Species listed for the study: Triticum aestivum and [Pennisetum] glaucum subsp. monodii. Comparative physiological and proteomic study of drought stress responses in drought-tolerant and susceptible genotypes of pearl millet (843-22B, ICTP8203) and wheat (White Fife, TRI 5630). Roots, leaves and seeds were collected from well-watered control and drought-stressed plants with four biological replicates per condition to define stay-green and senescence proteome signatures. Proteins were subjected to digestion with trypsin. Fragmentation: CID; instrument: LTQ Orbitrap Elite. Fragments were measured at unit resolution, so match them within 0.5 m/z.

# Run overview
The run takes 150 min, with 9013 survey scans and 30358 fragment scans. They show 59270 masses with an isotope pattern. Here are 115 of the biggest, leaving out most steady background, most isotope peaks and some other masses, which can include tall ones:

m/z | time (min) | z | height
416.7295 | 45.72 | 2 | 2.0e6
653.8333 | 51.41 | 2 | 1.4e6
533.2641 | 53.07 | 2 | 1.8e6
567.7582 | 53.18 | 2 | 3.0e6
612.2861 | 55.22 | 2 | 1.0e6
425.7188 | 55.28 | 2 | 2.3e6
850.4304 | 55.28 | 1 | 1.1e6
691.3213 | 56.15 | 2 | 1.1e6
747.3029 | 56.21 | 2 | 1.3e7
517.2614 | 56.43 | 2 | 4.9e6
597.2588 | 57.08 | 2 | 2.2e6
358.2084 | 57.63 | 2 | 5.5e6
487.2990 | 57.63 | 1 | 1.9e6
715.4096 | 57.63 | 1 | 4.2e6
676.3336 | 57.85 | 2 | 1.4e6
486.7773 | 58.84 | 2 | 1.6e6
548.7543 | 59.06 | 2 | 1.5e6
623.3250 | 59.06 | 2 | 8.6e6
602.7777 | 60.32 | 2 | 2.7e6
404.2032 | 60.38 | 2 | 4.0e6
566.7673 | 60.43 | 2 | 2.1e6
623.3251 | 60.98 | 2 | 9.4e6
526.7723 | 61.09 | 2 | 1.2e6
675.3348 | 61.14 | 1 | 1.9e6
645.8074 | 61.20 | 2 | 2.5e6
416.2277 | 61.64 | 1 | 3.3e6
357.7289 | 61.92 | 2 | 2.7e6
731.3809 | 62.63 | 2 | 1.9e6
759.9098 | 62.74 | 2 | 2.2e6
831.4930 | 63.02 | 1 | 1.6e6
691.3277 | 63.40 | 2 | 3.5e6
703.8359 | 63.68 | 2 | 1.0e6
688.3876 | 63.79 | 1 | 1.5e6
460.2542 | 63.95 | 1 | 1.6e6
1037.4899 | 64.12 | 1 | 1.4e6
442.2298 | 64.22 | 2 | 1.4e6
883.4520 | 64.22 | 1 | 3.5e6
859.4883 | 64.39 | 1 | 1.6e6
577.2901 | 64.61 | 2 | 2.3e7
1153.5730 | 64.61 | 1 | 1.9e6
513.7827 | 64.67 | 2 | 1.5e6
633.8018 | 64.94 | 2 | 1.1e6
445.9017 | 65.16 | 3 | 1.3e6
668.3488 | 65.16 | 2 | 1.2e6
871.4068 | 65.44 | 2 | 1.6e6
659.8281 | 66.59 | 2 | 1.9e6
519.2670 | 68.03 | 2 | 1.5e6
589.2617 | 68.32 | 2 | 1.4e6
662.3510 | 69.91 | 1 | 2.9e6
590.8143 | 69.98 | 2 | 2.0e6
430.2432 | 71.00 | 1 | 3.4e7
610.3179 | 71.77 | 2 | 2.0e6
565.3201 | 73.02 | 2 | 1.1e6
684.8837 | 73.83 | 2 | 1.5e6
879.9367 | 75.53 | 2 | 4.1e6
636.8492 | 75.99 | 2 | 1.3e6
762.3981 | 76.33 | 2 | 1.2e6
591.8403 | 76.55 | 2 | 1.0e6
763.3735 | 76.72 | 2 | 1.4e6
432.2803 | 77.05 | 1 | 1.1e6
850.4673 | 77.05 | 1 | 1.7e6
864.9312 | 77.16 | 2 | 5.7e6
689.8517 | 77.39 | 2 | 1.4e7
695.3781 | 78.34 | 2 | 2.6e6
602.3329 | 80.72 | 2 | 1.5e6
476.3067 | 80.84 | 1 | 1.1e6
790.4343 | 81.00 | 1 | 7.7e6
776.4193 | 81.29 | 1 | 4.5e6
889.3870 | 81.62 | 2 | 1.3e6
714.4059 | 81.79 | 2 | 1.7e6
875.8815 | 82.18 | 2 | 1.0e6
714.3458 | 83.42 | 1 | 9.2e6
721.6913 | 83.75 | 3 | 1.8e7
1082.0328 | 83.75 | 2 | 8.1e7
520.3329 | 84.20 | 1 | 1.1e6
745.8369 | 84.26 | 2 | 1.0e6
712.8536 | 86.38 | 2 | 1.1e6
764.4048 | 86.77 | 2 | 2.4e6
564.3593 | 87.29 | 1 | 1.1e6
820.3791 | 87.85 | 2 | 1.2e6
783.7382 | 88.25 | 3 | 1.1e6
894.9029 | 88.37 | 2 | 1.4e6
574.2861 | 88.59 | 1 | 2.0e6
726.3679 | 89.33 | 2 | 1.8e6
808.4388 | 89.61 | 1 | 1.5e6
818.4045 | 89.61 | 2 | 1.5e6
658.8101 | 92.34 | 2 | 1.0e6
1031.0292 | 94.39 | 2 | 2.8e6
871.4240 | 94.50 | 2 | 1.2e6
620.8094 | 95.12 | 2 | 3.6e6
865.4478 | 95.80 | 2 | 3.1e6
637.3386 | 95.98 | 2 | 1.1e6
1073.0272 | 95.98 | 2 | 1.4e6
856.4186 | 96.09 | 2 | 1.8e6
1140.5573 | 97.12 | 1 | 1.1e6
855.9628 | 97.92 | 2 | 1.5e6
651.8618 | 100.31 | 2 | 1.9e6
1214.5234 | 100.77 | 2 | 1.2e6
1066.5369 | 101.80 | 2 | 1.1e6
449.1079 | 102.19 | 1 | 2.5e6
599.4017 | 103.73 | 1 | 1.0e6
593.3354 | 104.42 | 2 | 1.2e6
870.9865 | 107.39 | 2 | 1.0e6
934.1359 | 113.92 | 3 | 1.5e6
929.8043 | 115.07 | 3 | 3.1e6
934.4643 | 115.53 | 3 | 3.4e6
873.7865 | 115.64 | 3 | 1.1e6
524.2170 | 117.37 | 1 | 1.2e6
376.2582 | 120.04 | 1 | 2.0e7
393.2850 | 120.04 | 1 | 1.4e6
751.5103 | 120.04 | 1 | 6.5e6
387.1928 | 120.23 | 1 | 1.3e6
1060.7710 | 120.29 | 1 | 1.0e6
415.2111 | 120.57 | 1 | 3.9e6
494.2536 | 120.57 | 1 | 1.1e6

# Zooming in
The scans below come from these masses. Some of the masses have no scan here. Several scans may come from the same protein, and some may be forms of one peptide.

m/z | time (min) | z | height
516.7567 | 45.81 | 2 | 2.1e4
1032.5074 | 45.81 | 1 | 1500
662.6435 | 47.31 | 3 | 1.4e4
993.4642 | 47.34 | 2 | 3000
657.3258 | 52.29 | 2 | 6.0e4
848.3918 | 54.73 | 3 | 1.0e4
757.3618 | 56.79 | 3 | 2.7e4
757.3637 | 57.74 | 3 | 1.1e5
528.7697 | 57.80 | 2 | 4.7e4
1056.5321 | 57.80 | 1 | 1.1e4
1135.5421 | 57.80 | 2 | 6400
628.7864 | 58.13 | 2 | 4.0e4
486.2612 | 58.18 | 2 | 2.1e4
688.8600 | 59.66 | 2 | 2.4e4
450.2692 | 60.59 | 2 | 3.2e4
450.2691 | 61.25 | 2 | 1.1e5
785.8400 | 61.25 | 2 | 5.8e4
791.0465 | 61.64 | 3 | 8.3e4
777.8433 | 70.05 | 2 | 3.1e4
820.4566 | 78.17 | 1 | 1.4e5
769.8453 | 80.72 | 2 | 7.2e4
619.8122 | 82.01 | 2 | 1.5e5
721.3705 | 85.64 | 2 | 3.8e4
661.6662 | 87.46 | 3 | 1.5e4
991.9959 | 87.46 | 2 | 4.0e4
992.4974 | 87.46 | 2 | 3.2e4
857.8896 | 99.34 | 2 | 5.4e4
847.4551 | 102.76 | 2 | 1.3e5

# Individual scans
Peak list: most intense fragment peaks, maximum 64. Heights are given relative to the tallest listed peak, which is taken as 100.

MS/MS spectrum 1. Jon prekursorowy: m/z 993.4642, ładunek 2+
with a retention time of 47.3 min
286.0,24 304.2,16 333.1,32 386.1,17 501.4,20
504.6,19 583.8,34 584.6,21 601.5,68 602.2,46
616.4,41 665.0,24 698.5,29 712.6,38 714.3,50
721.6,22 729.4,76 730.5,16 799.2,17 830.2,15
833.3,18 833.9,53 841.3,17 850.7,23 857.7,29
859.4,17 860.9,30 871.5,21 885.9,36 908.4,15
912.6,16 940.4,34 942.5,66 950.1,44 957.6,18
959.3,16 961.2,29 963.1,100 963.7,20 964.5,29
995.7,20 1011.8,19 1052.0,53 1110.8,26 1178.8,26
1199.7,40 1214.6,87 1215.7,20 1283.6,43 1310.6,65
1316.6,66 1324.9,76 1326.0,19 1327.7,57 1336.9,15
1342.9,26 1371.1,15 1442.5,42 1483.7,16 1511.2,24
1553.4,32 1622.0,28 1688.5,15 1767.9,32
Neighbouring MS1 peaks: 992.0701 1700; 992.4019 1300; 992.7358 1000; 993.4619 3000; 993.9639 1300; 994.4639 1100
Candidate sequences: none found

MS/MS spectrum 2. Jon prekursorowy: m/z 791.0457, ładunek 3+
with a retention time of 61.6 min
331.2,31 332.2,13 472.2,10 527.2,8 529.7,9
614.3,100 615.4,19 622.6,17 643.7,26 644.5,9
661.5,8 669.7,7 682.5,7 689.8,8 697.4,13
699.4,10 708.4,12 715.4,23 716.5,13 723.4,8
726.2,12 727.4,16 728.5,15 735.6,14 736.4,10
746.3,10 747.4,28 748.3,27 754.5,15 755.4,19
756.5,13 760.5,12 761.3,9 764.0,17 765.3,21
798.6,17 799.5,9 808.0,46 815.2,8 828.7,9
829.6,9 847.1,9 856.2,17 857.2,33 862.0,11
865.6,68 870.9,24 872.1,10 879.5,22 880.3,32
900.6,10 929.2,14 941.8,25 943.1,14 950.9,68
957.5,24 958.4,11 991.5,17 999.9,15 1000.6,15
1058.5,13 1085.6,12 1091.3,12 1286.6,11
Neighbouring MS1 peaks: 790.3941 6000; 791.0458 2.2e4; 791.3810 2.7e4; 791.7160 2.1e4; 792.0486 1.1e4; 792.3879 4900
Candidate sequences: {"GADEVK(carb)DSGRLDQGQGTPADGVR": "moderate, 70%", "another sequence or form": "very weak, 30%"}
Source protein: a variant or close relative of SHSP domain-containing protein (CFC21_006253, A0A9R1DBF6, Triticum aestivum), if the peptide is right
What each peak is:
614.3 → y6
950.9 → y18²⁺
331.2 → y3
957.5 → y10
715.4 → y7
879.5 → b17²⁺
615.4 → y6 13C
764.0 → y15²⁺
999.9 → y19²⁺
735.6 → y14²⁺
697.4 → y7-H2O
1058.5 → b10
716.5 → y7 13C
1085.6 → y11
1286.6 → b12
958.4 → y10 13C
472.2 → b5
529.7 → b10²⁺

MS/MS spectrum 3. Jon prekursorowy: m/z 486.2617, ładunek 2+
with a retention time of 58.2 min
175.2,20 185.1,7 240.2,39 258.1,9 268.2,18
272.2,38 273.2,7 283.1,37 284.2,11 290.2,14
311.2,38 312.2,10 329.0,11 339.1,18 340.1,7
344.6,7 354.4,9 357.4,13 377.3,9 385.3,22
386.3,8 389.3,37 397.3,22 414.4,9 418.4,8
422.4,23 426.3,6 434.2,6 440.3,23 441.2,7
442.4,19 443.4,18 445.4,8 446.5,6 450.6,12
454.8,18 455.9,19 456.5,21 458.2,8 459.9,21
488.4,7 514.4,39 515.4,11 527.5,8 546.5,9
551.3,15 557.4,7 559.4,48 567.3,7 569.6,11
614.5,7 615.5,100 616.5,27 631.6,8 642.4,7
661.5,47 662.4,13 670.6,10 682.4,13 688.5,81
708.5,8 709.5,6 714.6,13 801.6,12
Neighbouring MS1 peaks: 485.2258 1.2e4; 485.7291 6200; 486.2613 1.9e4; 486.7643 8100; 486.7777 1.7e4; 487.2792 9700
Candidate sequences: {"EGAVTELPR": "very strong, 99%"}
Source protein: Phospholipase D (LOC123099172, A0A3B6UBS7, Triticum aestivum)
What each peak is:
615.5 → y5
240.2 → b3-H2O
514.4 → y4
272.2 → y2
616.5 → y5 13C
440.3 → b5-H2O
385.3 → y3
175.2 → y1
357.4 → b4
682.4 → b7-H2O
714.6 → y6
515.4 → y4 13C
258.1 → b3
458.2 → b5
386.3 → y3 13C
441.2 → b5-H2O 13C

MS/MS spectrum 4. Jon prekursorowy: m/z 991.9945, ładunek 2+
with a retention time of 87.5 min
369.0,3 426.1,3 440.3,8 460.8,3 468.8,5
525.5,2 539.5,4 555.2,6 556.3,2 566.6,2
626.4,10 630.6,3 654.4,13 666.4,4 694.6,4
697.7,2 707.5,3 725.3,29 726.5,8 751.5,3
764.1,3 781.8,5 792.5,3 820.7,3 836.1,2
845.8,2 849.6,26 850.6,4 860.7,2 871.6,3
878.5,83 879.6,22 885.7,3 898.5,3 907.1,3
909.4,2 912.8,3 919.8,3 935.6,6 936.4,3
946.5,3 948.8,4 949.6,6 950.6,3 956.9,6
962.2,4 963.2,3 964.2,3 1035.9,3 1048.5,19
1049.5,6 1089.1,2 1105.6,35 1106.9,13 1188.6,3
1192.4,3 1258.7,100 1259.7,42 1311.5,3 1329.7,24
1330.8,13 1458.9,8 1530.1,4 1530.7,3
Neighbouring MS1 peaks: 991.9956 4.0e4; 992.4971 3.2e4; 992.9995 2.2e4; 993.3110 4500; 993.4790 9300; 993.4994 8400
Candidate sequences: {"VADPAAEAPLGLPSGAEFDR": "very strong, 99%"}
Source protein: Plastocyanin-like domain-containing protein (LOC123076872, A0A3B6GM05, Triticum aestivum)
What each peak is:
1258.7 → y12
878.5 → y8
1259.7 → y12 13C
1105.6 → b12
725.3 → b8
849.6 → y17²⁺
1329.7 → y13
879.6 → y8 13C
1048.5 → y10
654.4 → b7
1330.8 → y13 13C
626.4 → a7
726.5 → b8 13C
1049.5 → y10 13C
935.6 → b10
936.4 → b10 13C
907.1 → y18²⁺

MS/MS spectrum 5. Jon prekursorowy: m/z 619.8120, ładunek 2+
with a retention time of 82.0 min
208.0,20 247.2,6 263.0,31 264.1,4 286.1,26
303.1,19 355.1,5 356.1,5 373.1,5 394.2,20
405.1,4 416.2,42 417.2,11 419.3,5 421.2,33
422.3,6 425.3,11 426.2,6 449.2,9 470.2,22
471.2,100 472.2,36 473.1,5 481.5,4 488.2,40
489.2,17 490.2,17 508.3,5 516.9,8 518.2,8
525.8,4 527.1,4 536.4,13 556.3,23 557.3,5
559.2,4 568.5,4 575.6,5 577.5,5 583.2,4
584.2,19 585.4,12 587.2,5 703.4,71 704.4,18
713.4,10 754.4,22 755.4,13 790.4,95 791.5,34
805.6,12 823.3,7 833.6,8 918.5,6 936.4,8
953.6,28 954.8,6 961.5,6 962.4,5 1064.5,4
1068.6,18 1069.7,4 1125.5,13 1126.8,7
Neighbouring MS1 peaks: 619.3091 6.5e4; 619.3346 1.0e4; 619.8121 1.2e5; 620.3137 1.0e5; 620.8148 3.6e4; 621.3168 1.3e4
Candidate sequences: {"LGDYSTWLQR": "very strong, 99%"}
Source protein: Senescence-associated protein (CFC21_077750, A0A9R1HWE2, Triticum aestivum)
What each peak is:
790.4 → y6
703.4 → y5
416.2 → y3
791.5 → y6 13C
421.2 → a4
953.6 → y7
286.1 → b3
584.2 → y4-H2O
303.1 → y2
704.4 → y5 13C
1068.6 → y8
1125.5 → y9
536.4 → b5
417.2 → y3 13C
449.2 → b4
936.4 → b8
518.2 → b5-H2O
823.3 → b7
918.5 → b8-H2O
508.3 → a5
1069.7 → y8 13C
1064.5 → b9

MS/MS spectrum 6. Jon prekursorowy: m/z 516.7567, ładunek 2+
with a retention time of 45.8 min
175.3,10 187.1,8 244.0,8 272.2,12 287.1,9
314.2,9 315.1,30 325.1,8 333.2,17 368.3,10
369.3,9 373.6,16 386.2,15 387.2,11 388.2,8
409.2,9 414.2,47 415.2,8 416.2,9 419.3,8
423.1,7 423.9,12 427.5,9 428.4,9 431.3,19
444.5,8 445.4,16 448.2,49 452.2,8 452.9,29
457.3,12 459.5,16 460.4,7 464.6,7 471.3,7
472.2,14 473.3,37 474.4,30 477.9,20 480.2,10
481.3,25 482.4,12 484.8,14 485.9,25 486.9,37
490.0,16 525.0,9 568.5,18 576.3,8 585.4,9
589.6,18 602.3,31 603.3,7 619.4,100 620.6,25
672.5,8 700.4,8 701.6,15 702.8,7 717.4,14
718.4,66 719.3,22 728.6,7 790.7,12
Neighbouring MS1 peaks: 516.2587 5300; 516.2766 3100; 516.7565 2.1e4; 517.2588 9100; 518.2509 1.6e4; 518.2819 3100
Candidate sequences: {"GADAVK(carb)DSAR": "strong, 90%"}
Source protein: SHSP domain-containing protein (CFC21_006253, A0A9R1DBF6, Triticum aestivum)
What each peak is:
619.4 → y5
718.4 → y6
448.2 → y4
414.2 → b5
602.3 → y5-NH3
315.1 → b4
452.9 → y8²⁺
719.3 → y6 13C
333.2 → y3
175.3 → y1
287.1 → a4
244.0 → b3
700.4 → b7 or y6-H2O
415.2 → b5 13C
603.3 → y5-NH3 13C

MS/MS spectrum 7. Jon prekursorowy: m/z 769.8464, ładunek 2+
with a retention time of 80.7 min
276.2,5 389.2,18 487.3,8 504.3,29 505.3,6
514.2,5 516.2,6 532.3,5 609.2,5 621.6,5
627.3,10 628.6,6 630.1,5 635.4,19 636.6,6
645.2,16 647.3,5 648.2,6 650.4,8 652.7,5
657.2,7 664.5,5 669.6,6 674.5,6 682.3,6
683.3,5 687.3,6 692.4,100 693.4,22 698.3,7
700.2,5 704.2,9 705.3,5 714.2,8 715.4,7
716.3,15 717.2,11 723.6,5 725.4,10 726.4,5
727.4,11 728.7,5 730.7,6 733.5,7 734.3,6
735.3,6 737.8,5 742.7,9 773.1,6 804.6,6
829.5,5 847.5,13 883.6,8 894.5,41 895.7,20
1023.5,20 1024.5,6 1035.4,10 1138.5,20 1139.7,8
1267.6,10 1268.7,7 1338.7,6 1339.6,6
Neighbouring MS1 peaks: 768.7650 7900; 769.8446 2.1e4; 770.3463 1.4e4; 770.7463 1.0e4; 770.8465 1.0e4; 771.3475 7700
Candidate sequences: {"ISAEDEMAGMDLTR": "very strong, 98%"}
Source protein: Ammonium transporter (CAMPLR22A2D_LOCUS3663, A0A9R1JHN2, Triticum aestivum)
What each peak is:
692.4 → y6
894.5 → y8
504.3 → y4
693.4 → y6 13C
895.7 → y8 13C
1023.5 → y9
1138.5 → y10
635.4 → y5
389.2 → y3
645.2 → b6
847.5 → b8
1267.6 → y11
627.3 → b6-H2O
1035.4 → b10
487.3 → y4-NH3
1268.7 → y11 13C
1339.6 → y12 13C
1024.5 → y9 13C
1338.7 → y12
516.2 → b5
505.3 → y4 13C
276.2 → y2
829.5 → b8-H2O

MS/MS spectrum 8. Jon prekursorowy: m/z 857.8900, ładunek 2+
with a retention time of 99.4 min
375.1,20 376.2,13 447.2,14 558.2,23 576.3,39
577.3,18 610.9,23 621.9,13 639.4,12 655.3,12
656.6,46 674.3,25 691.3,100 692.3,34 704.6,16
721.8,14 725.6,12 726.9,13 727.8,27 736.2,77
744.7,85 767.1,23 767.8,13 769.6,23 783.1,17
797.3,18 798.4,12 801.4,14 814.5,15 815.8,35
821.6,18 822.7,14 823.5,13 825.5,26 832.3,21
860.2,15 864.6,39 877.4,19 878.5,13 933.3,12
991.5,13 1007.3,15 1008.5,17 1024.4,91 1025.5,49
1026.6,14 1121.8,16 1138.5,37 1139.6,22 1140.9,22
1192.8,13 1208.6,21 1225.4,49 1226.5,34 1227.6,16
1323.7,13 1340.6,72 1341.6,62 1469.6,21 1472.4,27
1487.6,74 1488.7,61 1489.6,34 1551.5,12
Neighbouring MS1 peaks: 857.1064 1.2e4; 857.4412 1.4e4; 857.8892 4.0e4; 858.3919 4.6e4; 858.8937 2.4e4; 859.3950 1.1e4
Candidate sequences: {"NLFDSNWFDENSVK": "very strong, 99%"}
Source protein: aldehyde oxidase (LOC123113606, A0A3B6LUG5, Triticum aestivum)
What each peak is:
691.3 → y6 or b6
1024.4 → y8
744.7 → y12²⁺
1487.6 → y12
1340.6 → y11
1341.6 → y11 13C
1488.7 → y12 13C
1025.5 → y8 13C
1225.4 → y10
576.3 → y5
1138.5 → y9
1226.5 → y10 13C
674.3 → y6-NH3 or b6-NH3
558.2 → y5-H2O
1139.6 → y9 13C
1469.6 → b12 or y12-H2O
375.1 → b3
877.4 → b7
577.3 → b5
860.2 → b7-NH3
1007.3 → b8-NH3 or y8-NH3
447.2 → y4
878.5 → b7 13C

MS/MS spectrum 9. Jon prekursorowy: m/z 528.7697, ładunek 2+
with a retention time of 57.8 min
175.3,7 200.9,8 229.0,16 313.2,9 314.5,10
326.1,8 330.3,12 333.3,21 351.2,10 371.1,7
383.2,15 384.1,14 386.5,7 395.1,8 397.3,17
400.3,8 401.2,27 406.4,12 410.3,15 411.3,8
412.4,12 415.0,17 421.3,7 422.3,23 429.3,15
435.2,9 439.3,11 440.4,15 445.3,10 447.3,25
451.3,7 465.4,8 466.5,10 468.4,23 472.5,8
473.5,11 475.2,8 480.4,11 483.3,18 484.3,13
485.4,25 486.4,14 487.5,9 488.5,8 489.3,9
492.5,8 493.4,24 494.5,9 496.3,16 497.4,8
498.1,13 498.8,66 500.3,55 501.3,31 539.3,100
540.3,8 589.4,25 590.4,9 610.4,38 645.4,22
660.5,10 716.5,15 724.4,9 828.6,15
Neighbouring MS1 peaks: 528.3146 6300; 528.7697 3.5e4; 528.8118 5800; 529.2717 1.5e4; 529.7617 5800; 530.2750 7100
Candidate sequences: {"VEPAAAANSQV": "very strong, 99%"}
Source protein: Ammonium transporter (CAMPLR22A2D_LOCUS3663, A0A9R1JHN2, Triticum aestivum)
What each peak is:
539.3 → b6
610.4 → b7
447.3 → y4
589.4 → y6
468.4 → b5
333.3 → y3
397.3 → b4
828.6 → y9
429.3 → y4-H2O
660.5 → y7
724.4 → b8
590.4 → y6 13C
540.3 → b6 13C
326.1 → b3
451.3 → b5-NH3

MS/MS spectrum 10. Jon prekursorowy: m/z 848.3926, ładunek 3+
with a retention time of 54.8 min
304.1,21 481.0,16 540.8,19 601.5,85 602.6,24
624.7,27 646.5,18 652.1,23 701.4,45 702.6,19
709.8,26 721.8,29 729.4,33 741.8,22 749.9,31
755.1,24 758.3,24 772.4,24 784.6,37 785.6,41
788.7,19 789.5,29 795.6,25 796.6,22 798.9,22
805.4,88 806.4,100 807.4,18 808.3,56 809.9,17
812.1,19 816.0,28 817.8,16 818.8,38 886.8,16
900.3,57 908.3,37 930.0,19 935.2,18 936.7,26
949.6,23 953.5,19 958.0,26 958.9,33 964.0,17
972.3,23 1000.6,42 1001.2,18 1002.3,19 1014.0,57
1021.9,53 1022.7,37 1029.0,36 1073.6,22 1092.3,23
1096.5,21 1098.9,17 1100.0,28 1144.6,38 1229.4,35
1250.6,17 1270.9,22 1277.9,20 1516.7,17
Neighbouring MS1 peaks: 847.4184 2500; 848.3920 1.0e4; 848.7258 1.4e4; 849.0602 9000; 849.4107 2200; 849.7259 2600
Candidate sequences: {"ADASGVGAGDKEDENVQK(carb)QPAEER": "very weak, 30%", "ADASGVGAGDK(carb)EDENVQKQPAEER": "very weak, 5%", "another sequence or form": "moderate, 65%"}
Same sequence; the site is what is uncertain.
Source protein: SHSP domain-containing protein (CFC21_006253, A0A9R1DBF6, Triticum aestivum), if the peptide is right
What each peak is (first sequence):
601.5 → y5
900.3 → y7
808.3 → y13²⁺
1021.9 → y18²⁺
908.3 → b18²⁺
729.4 → y6
1100.0 → y20²⁺
958.0 → y16²⁺
758.3 → b16²⁺
602.6 → y5 13C
972.3 → b19²⁺
652.1 → b14²⁺
304.1 → y2

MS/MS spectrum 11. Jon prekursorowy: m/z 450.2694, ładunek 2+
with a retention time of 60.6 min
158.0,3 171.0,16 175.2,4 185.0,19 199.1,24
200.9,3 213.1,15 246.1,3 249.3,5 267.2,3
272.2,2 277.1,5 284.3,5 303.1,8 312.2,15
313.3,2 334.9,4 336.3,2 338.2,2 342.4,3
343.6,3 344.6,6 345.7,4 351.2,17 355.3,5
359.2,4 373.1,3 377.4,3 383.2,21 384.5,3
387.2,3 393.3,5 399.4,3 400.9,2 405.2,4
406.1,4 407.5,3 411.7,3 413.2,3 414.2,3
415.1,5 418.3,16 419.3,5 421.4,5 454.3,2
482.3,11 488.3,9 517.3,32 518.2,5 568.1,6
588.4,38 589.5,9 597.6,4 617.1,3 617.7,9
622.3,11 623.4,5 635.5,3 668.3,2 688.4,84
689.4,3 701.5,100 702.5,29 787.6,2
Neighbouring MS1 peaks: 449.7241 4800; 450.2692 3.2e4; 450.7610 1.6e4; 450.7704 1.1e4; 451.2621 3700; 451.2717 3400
Candidate sequences: {"VVLAVN(deam)GAR": "very strong, 99%"}
Source protein: aldehyde oxidase (LOC123113606, A0A3B6LUG5, Triticum aestivum)
What each peak is:
701.5 → y7
588.4 → y6
517.3 → y5
702.5 → y7 13C
199.1 → b2
383.2 → b4
351.2 → y7²⁺
418.3 → y4
171.0 → a2
312.2 → b3
482.3 → b5
589.5 → y6 13C
303.1 → y3
284.3 → a3
419.3 → y4 13C
518.2 → y5 13C
175.2 → y1
246.1 → y2

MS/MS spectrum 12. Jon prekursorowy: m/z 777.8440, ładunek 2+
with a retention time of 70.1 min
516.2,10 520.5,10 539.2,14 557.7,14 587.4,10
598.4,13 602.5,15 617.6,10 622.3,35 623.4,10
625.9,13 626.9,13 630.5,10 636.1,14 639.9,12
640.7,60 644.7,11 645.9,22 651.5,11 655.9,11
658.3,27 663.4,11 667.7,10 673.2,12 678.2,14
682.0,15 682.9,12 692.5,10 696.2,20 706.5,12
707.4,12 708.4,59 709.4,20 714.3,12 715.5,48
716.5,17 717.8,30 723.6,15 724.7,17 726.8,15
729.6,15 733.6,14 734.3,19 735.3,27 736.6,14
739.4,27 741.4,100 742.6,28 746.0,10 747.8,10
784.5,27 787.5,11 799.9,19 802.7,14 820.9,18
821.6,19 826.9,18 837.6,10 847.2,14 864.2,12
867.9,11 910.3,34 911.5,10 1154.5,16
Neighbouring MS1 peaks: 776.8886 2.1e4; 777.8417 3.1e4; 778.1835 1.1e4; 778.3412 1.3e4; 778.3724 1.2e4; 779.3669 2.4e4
Compared with scan 7, the neutral mass is about 16.00 Da heavier. Shared peaks include that scan's b5. Moved by the same mass: scan 7's y5 to 651.5, y6 to 708.4, y8 to 910.3, y10 to 1154.5.
Candidate sequences: {"ISAEDEMAGM(ox)DLTR": "strong, 85%", "another sequence or form": "very weak, 15%"}
Source protein: Ammonium transporter (CAMPLR22A2D_LOCUS3663, A0A9R1JHN2, Triticum aestivum)
What each peak is:
708.4 → y6
910.3 → y8
709.4 → y6 13C
1154.5 → y10
651.5 → y5
911.5 → y8 13C
516.2 → b5
520.5 → y9²⁺

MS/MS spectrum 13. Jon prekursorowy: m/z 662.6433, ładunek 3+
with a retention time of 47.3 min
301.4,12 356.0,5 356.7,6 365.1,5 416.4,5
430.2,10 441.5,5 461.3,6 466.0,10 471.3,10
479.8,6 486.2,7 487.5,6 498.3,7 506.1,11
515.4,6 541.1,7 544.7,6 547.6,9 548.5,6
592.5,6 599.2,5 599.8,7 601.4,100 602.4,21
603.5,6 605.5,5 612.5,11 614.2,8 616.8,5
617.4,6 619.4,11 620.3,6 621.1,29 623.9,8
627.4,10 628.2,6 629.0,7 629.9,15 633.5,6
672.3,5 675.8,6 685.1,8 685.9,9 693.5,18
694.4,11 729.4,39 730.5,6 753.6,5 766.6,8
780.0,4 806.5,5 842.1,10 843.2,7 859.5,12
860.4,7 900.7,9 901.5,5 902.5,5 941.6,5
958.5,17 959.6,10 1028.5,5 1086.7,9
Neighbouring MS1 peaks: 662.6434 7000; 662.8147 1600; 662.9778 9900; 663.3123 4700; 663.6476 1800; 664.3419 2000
Candidate sequences: {"AGDKEDENVQK(carb)QPAEER": "strong, 90%"}
Source protein: SHSP domain-containing protein (CFC21_006253, A0A9R1DBF6, Triticum aestivum)
What each peak is:
601.4 → y5
729.4 → y6
602.4 → y5 13C
693.5 → b12²⁺
301.4 → y5²⁺
859.5 → b8
612.5 → y10-H2O²⁺
506.1 → y8-H2O²⁺
430.2 → b8²⁺
842.1 → b15²⁺
685.9 → y11²⁺
900.7 → y7
1086.7 → b10
860.4 → b8 13C
730.5 → y6 13C
901.5 → y7 13C

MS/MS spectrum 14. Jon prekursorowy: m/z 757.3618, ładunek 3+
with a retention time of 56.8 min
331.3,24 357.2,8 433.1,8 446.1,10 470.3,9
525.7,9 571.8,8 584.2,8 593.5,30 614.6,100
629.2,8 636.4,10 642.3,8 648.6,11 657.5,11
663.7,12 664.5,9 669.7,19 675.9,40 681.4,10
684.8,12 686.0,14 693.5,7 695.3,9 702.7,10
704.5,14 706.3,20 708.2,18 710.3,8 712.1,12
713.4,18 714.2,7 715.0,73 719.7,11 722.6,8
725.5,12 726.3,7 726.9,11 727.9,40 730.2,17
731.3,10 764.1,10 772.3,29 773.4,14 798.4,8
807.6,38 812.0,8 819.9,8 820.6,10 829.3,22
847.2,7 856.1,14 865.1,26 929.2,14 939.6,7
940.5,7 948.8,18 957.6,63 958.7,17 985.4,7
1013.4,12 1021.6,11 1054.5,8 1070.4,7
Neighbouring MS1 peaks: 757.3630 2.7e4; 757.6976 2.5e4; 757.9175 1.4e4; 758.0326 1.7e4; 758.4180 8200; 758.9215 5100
Candidate sequences: {"LDQGQDSGRLDQGQGTPADGVR": "very strong, 99%"}
Source protein: SHSP domain-containing protein (CFC21_006253, A0A9R1DBF6, Triticum aestivum)
What each peak is:
614.6 → y6
957.6 → y10 or b9
807.6 → y16²⁺
593.5 → b11²⁺
772.3 → y8
865.1 → y17²⁺
331.3 → y3
829.3 → b16²⁺
929.2 → y18²⁺
686.0 → b13²⁺
773.4 → y8 13C
648.6 → b12-H2O²⁺ or y13-H2O²⁺
1021.6 → y20²⁺
764.1 → y15²⁺
357.2 → b3

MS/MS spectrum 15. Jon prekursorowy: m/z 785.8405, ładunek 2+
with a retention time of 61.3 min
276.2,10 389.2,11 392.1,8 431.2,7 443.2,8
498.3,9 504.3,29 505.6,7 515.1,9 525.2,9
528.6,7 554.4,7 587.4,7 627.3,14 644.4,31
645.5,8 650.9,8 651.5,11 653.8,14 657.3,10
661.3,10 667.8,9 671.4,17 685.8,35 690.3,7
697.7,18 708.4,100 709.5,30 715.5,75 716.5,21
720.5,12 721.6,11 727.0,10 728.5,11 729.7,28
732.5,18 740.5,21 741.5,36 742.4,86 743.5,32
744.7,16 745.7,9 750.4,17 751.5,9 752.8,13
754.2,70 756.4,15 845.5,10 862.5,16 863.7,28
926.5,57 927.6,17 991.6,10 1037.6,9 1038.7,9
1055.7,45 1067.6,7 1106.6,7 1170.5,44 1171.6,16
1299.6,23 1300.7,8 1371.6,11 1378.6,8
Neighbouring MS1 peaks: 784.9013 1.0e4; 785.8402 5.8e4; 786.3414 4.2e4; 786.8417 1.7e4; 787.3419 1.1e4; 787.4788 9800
Against scan 12, this peptide measures about 15.99 Da heavier. Shared peaks include that scan's y5 and y6. Moved by the same mass, divided by the ion's charge: that scan's y8 to 926.5, y9²⁺ to 528.6, y10 to 1170.5.
Candidate sequences: {"ISAEDEM(ox)AGM(ox)DLTR": "very strong, 99%"}
Source protein: Ammonium transporter (CAMPLR22A2D_LOCUS3663, A0A9R1JHN2, Triticum aestivum)
What each peak is:
708.4 → y6
926.5 → y8
1055.7 → y9
1170.5 → y10
685.8 → y12²⁺
709.5 → y6 13C
504.3 → y4
1299.6 → y11
927.6 → y8 13C
1171.6 → y10 13C
627.3 → b6-H2O
720.5 → y13-H2O²⁺
651.5 → y5
389.2 → y3
276.2 → y2
498.3 → b5-H2O
1378.6 → b13-H2O
1300.7 → y11 13C
528.6 → y9²⁺
1067.6 → b10
690.3 → y6-H2O

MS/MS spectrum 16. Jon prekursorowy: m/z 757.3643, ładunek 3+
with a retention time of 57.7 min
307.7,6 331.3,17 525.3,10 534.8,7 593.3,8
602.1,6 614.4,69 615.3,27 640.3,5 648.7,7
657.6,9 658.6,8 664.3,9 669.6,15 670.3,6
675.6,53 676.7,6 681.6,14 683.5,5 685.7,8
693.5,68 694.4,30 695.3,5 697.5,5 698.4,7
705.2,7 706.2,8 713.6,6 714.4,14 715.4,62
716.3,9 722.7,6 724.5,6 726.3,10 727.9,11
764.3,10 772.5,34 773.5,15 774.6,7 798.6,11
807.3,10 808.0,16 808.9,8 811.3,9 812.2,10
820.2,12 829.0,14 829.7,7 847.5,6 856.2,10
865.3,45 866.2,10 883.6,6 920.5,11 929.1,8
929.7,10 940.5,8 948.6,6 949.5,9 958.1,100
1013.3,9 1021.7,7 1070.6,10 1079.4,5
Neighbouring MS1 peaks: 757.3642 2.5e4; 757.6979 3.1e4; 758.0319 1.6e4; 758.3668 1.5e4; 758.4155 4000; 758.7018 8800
The same precursor as scan 14. The peaks in common include that scan's y3, y6, y8, y15²⁺, y16²⁺, y17²⁺, y18²⁺ and y20²⁺.
Candidate sequences: {"LDQGQDSGRLDQGQGTPADGVR": "very strong, 99%"}
Source protein: SHSP domain-containing protein (CFC21_006253, A0A9R1DBF6, Triticum aestivum)
What each peak is:
614.4 → y6
715.4 → y7
865.3 → y17²⁺
772.5 → y8
615.3 → y6 13C
331.3 → y3
773.5 → y8 13C
829.0 → b16²⁺
681.6 → y20³⁺
798.6 → y16-H2O²⁺
1070.6 → b10
525.3 → b5-NH3
807.3 → y16²⁺
764.3 → y15²⁺
726.3 → b7-H2O
716.3 → y7 13C
657.6 → y13²⁺ or b12²⁺
929.1 → y18²⁺
593.3 → b11²⁺
1021.7 → y20²⁺
698.4 → y7-NH3
307.7 → y6²⁺
640.3 → b6-NH3
697.5 → y7-H2O

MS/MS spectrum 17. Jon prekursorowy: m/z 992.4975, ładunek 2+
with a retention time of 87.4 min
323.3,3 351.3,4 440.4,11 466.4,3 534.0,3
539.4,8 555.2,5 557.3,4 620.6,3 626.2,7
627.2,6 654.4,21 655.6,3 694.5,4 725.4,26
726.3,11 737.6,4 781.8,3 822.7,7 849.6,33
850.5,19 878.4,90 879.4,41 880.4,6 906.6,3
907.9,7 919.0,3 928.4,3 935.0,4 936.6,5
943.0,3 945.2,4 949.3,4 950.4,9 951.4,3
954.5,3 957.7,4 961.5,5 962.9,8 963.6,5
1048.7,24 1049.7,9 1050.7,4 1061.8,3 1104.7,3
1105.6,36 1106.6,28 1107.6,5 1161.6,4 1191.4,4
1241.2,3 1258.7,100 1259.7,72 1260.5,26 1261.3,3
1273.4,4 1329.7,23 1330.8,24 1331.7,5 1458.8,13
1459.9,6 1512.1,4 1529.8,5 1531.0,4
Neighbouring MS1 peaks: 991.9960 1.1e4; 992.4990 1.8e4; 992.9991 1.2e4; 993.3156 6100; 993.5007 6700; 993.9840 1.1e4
Candidate sequences: {"VADPAAEAPLGLPSGAEFDR at M+1": "very strong, 99%"}
Source protein: Plastocyanin-like domain-containing protein (LOC123076872, A0A3B6GM05, Triticum aestivum)
What each peak is:
1258.7 → y12
878.4 → y8
1259.7 → y12 13C
879.4 → y8 13C
1105.6 → b12
849.6 → y17²⁺
1106.6 → b12 13C
725.4 → b8
1048.7 → y10
1330.8 → y13 13C
1329.7 → y13
654.4 → b7
1458.8 → y14
726.3 → b8 13C
1049.7 → y10 13C
1459.9 → y14 13C
1529.8 → y15
1161.6 → y11
655.6 → b7 13C

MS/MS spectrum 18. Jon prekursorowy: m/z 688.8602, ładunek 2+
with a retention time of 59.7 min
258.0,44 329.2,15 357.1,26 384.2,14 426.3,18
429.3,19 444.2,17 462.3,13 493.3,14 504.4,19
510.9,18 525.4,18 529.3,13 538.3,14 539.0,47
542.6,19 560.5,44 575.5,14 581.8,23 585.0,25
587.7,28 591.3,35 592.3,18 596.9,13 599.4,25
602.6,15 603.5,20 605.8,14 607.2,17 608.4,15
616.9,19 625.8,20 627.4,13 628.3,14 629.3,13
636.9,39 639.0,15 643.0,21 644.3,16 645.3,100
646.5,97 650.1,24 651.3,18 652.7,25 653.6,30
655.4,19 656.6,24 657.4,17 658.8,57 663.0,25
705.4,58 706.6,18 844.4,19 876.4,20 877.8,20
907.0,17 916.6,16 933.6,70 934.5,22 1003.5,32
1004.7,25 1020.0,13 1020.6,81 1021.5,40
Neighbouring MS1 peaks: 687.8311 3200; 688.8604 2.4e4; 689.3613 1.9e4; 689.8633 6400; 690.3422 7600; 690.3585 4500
Candidate sequences: {"SGLVSGK(carb)NSTLDR": "weak, 45%", "SGLVSGK(carb)NSTIDR": "weak, 45%", "another sequence or form": "very weak, 10%"}
The sequence fits with Ile and with Leu.
Source protein: Phospholipase D (LOC123099172, A0A3B6UBS7, Triticum aestivum)
What each peak is (first sequence):
645.3 → y12²⁺
1020.6 → y9
933.6 → y8
705.4 → y6
560.5 → y10²⁺
258.0 → b3
1021.5 → y9 13C
591.3 → y5
357.1 → b4
934.5 → y8 13C
876.4 → y7
504.4 → y4
655.4 → b7-NH3
616.9 → y11²⁺
426.3 → b5-H2O
510.9 → y9²⁺
592.3 → y5 13C
444.2 → b5
329.2 → a4

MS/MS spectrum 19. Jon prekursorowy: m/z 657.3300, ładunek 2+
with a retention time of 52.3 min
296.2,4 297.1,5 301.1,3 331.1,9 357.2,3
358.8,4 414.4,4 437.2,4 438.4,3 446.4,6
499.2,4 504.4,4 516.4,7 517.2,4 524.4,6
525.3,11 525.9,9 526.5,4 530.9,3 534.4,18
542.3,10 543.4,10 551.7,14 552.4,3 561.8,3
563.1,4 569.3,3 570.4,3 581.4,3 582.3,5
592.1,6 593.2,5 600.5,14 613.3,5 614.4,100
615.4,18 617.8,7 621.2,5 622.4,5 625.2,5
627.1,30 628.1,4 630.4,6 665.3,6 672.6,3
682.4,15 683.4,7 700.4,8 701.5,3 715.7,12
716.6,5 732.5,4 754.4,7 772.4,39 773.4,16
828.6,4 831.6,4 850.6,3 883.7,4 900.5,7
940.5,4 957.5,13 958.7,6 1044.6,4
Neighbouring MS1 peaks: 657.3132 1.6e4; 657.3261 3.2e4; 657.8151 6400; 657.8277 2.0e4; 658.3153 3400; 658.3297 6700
Relative to scan 14, this peptide measures about 956.42 Da lighter. Recurring here: that scan's b3, y3, y6 and y8.
Candidate sequences: {"LDQGQGTPADGVR": "strong, 90%"}
Source protein: SHSP domain-containing protein (CFC21_006253, A0A9R1DBF6, Triticum aestivum)
What each peak is:
614.4 → y6
772.4 → y8
534.4 → y11-H2O²⁺
615.4 → y6 13C
773.4 → y8 13C
682.4 → b7-H2O
957.5 → y10
525.3 → b5-NH3
542.3 → b5
331.1 → y3
700.4 → b7
754.4 → y8-H2O
900.5 → y9
958.7 → y10 13C
524.4 → b5-H2O
446.4 → y4
582.3 → b6-NH3
940.5 → y10-NH3
414.4 → b4
581.4 → b6-H2O
701.5 → b7 13C
357.2 → b3

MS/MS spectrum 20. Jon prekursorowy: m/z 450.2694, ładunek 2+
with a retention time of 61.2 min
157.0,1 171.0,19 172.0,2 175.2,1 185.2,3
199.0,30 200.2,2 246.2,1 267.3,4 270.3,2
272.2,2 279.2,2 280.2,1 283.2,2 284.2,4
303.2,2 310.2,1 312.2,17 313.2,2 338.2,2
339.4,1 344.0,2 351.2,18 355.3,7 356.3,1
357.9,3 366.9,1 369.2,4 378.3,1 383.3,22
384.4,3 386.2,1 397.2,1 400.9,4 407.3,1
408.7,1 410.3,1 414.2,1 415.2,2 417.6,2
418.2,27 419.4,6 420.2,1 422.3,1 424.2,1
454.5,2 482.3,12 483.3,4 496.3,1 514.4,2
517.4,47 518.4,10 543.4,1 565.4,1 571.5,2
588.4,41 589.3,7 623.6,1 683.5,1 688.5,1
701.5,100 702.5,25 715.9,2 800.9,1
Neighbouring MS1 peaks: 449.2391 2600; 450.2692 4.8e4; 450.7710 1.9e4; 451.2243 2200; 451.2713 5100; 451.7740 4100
Same precursor as scan 11. Recurring here: scan 11's b3, b4, b5, y4, y5, y6, y7 and y7²⁺.
Candidate sequences: {"VVLAVN(deam)GAR": "very strong, 98%"}
Source protein: aldehyde oxidase (LOC123113606, A0A3B6LUG5, Triticum aestivum)
What each peak is:
701.5 → y7
517.4 → y5
588.4 → y6
199.0 → b2
418.2 → y4
702.5 → y7 13C
383.3 → b4
351.2 → y7²⁺
312.2 → b3
482.3 → b5
518.4 → y5 13C
355.3 → a4
589.3 → y6 13C
419.4 → y4 13C
400.9 → y8²⁺
284.2 → a3
483.3 → b5 13C
384.4 → b4 13C

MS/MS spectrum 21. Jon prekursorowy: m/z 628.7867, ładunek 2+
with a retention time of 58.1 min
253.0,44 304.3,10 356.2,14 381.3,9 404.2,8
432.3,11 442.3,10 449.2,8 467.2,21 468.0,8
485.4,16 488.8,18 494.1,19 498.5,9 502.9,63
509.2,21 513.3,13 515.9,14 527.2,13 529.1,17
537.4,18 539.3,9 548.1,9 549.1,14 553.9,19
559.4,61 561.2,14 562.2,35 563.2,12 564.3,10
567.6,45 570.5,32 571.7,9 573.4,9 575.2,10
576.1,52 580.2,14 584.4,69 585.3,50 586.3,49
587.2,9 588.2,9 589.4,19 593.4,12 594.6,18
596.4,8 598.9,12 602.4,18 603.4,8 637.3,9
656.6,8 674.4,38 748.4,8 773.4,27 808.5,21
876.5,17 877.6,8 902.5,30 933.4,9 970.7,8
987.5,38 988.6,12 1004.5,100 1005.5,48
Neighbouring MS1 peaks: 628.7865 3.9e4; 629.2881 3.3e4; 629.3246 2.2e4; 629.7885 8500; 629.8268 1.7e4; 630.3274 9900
Candidate sequences: {"NGGGYK(carb)QQGAYA": "strong, 90%"}
Source protein: Senescence-associated protein (CFC21_077750, A0A9R1HWE2, Triticum aestivum)
What each peak is:
1004.5 → b10
584.4 → b11²⁺
502.9 → b10²⁺
1005.5 → b10 13C
253.0 → y2
808.5 → y7
509.2 → y5
602.4 → b6-H2O
876.5 → b8
432.3 → b5-NH3
637.3 → y6
381.3 → y4
933.4 → b9
603.4 → b6-H2O 13C
877.6 → b8 13C
449.2 → b5
748.4 → b7

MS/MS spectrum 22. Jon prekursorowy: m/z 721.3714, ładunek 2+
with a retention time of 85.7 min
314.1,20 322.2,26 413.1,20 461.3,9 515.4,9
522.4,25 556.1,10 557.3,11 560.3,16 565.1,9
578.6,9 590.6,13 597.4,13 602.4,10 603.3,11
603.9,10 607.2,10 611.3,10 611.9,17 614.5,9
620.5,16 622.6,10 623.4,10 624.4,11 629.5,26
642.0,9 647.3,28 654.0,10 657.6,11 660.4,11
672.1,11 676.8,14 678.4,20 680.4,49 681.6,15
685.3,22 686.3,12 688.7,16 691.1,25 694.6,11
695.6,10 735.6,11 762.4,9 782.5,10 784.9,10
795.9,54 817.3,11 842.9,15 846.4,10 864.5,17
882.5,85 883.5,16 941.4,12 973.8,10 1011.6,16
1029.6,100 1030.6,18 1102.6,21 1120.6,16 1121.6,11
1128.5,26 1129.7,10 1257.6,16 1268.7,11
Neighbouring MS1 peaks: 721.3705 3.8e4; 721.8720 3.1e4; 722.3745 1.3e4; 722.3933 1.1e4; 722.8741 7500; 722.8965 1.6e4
Candidate sequences: {"AIEVFSDGTTVFR": "very strong, 99%"}
Source protein: a variant or close relative of aldehyde oxidase (LOC123113606, A0A3B6LUG5, Triticum aestivum)
What each peak is:
1029.6 → y9
882.5 → y8
680.4 → y6
647.3 → b6
1128.5 → y10
322.2 → y2
629.5 → y11²⁺
522.4 → y4
1102.6 → b11-H2O
413.1 → b4
314.1 → b3
1030.6 → y9 13C
864.5 → y8-H2O
560.3 → b5
1257.6 → y11
883.5 → y8 13C
1120.6 → b11
681.6 → y6 13C
1121.6 → b11 13C
1129.7 → y10 13C
623.4 → y5
762.4 → b7
515.4 → y9²⁺

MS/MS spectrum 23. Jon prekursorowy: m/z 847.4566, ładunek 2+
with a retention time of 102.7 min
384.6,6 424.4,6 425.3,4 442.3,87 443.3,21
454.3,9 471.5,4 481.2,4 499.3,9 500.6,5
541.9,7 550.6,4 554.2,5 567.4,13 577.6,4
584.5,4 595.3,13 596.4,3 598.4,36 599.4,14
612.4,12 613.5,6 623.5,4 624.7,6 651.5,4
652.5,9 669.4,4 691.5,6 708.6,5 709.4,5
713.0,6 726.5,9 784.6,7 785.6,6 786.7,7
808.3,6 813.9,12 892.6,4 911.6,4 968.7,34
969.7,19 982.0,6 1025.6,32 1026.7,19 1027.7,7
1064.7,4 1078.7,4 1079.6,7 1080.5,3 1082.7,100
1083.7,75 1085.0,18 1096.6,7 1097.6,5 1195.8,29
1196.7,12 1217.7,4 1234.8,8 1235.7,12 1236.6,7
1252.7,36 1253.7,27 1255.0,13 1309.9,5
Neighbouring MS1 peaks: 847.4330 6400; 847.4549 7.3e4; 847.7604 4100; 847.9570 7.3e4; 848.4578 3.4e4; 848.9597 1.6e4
Candidate sequences: {"DGVNLLGGPSWGVPLGR": "strong, 90%"}
Source protein: Peroxidase (CFC21_092000, A0A9R1LHI0, Triticum aestivum)
What each peak is:
1082.7 → y11
442.3 → y4
1083.7 → y11 13C
1252.7 → b13
598.4 → y6
968.7 → y9
1025.6 → y10
1195.8 → y12
1253.7 → b13 13C
443.3 → y4 13C
969.7 → y9 13C
1026.7 → y10 13C
599.4 → y6 13C
595.3 → b6-NH3
1235.7 → b13-NH3
612.4 → b6
1196.7 → y12 13C
499.3 → b5
726.5 → b8
652.5 → b7-NH3
1234.8 → b13-H2O
1096.6 → b11
541.9 → y11²⁺
1079.6 → b11-NH3
1236.6 → b13-NH3 13C
784.6 → y7
424.4 → y4-H2O
613.5 → b6 13C
709.4 → b8-NH3
1097.6 → b11 13C
481.2 → b5-H2O
471.5 → a5
1078.7 → b11-H2O
651.5 → b7-H2O
584.5 → a6
892.6 → b10-H2O
669.4 → b7
596.4 → b6-NH3 13C
1080.5 → b11-NH3 13C

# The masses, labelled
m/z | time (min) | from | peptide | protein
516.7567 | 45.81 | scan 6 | GADAVK(carb)DSAR | SHSP domain-containing protein (A0A9R1DBF6)
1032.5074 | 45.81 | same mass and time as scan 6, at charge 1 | GADAVK(carb)DSAR | SHSP domain-containing protein (A0A9R1DBF6)
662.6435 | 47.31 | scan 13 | AGDKEDENVQK(carb)QPAEER | SHSP domain-containing protein (A0A9R1DBF6)
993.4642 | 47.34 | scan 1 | unassigned | -
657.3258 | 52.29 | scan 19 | LDQGQGTPADGVR | SHSP domain-containing protein (A0A9R1DBF6)
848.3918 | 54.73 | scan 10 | ADASGVGAGDKEDENVQK(carb)QPAEER (only a guess) | SHSP domain-containing protein (A0A9R1DBF6), if the peptide is right
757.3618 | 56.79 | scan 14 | LDQGQDSGRLDQGQGTPADGVR | SHSP domain-containing protein (A0A9R1DBF6)
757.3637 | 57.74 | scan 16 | LDQGQDSGRLDQGQGTPADGVR | SHSP domain-containing protein (A0A9R1DBF6)
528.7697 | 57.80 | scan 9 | VEPAAAANSQV | Ammonium transporter (A0A9R1JHN2)
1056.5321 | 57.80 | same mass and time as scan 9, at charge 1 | VEPAAAANSQV | Ammonium transporter (A0A9R1JHN2)
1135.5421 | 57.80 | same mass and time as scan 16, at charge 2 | LDQGQDSGRLDQGQGTPADGVR | SHSP domain-containing protein (A0A9R1DBF6)
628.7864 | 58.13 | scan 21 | NGGGYK(carb)QQGAYA | Senescence-associated protein (A0A9R1HWE2)
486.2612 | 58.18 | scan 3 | EGAVTELPR | Phospholipase D (A0A3B6UBS7)
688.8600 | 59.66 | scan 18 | SGLVSGK(carb)NSTLDR (I or L uncertain) | Phospholipase D (A0A3B6UBS7)
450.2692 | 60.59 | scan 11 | VVLAVN(deam)GAR | aldehyde oxidase (A0A3B6LUG5)
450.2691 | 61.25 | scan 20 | VVLAVN(deam)GAR | aldehyde oxidase (A0A3B6LUG5)
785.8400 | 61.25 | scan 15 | ISAEDEM(ox)AGM(ox)DLTR | Ammonium transporter (A0A9R1JHN2)
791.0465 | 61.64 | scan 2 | GADEVK(carb)DSGRLDQGQGTPADGVR (uncertain) | a variant or close relative of SHSP domain-containing protein (A0A9R1DBF6), if the peptide is right
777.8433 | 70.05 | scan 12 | ISAEDEMAGM(ox)DLTR | Ammonium transporter (A0A9R1JHN2)
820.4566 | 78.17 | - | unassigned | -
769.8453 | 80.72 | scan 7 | ISAEDEMAGMDLTR | Ammonium transporter (A0A9R1JHN2)
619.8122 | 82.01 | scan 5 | LGDYSTWLQR | Senescence-associated protein (A0A9R1HWE2)
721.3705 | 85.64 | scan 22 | AIEVFSDGTTVFR | a variant or close relative of aldehyde oxidase (A0A3B6LUG5)
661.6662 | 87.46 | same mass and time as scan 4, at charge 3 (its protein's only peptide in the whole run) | VADPAAEAPLGLPSGAEFDR | Plastocyanin-like domain-containing protein (A0A3B6GM05) (rests on one peptide)
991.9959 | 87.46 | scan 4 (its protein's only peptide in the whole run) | VADPAAEAPLGLPSGAEFDR | Plastocyanin-like domain-containing protein (A0A3B6GM05) (rests on one peptide)
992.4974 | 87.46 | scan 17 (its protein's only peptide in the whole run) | VADPAAEAPLGLPSGAEFDR at M+1 | Plastocyanin-like domain-containing protein (A0A3B6GM05) (rests on one peptide)
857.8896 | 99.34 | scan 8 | NLFDSNWFDENSVK | aldehyde oxidase (A0A3B6LUG5)
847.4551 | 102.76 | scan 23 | DGVNLLGGPSWGVPLGR | Peroxidase (A0A9R1LHI0)

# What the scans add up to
- Scans 3 and 18: 2 peptides of Phospholipase D (LOC123099172, A0A3B6UBS7, Triticum aestivum). These scans cover residues 498-510 and 788-796 of its 821 residues.
- Scans 5 and 21: 2 peptides of Senescence-associated protein (CFC21_077750, A0A9R1HWE2, Triticum aestivum). These scans cover residues 116-125 and 262-273 of its 273 residues.
- Scans 6, 13, 14, 16 and 19: 4 peptides of SHSP domain-containing protein (CFC21_006253, A0A9R1DBF6, Triticum aestivum). These scans cover residues 124-172 of its 218 residues. Scans 2 and 10 may belong here too.
- Scans 7, 9, 12 and 15: 2 peptides of Ammonium transporter (CAMPLR22A2D_LOCUS3663, A0A9R1JHN2, Triticum aestivum). These scans cover residues 441-454 and 484-494 of its 494 residues.
- Scans 8, 11, 20 and 22: 3 peptides of aldehyde oxidase (LOC123113606, A0A3B6LUG5, Triticum aestivum) or of its close relatives.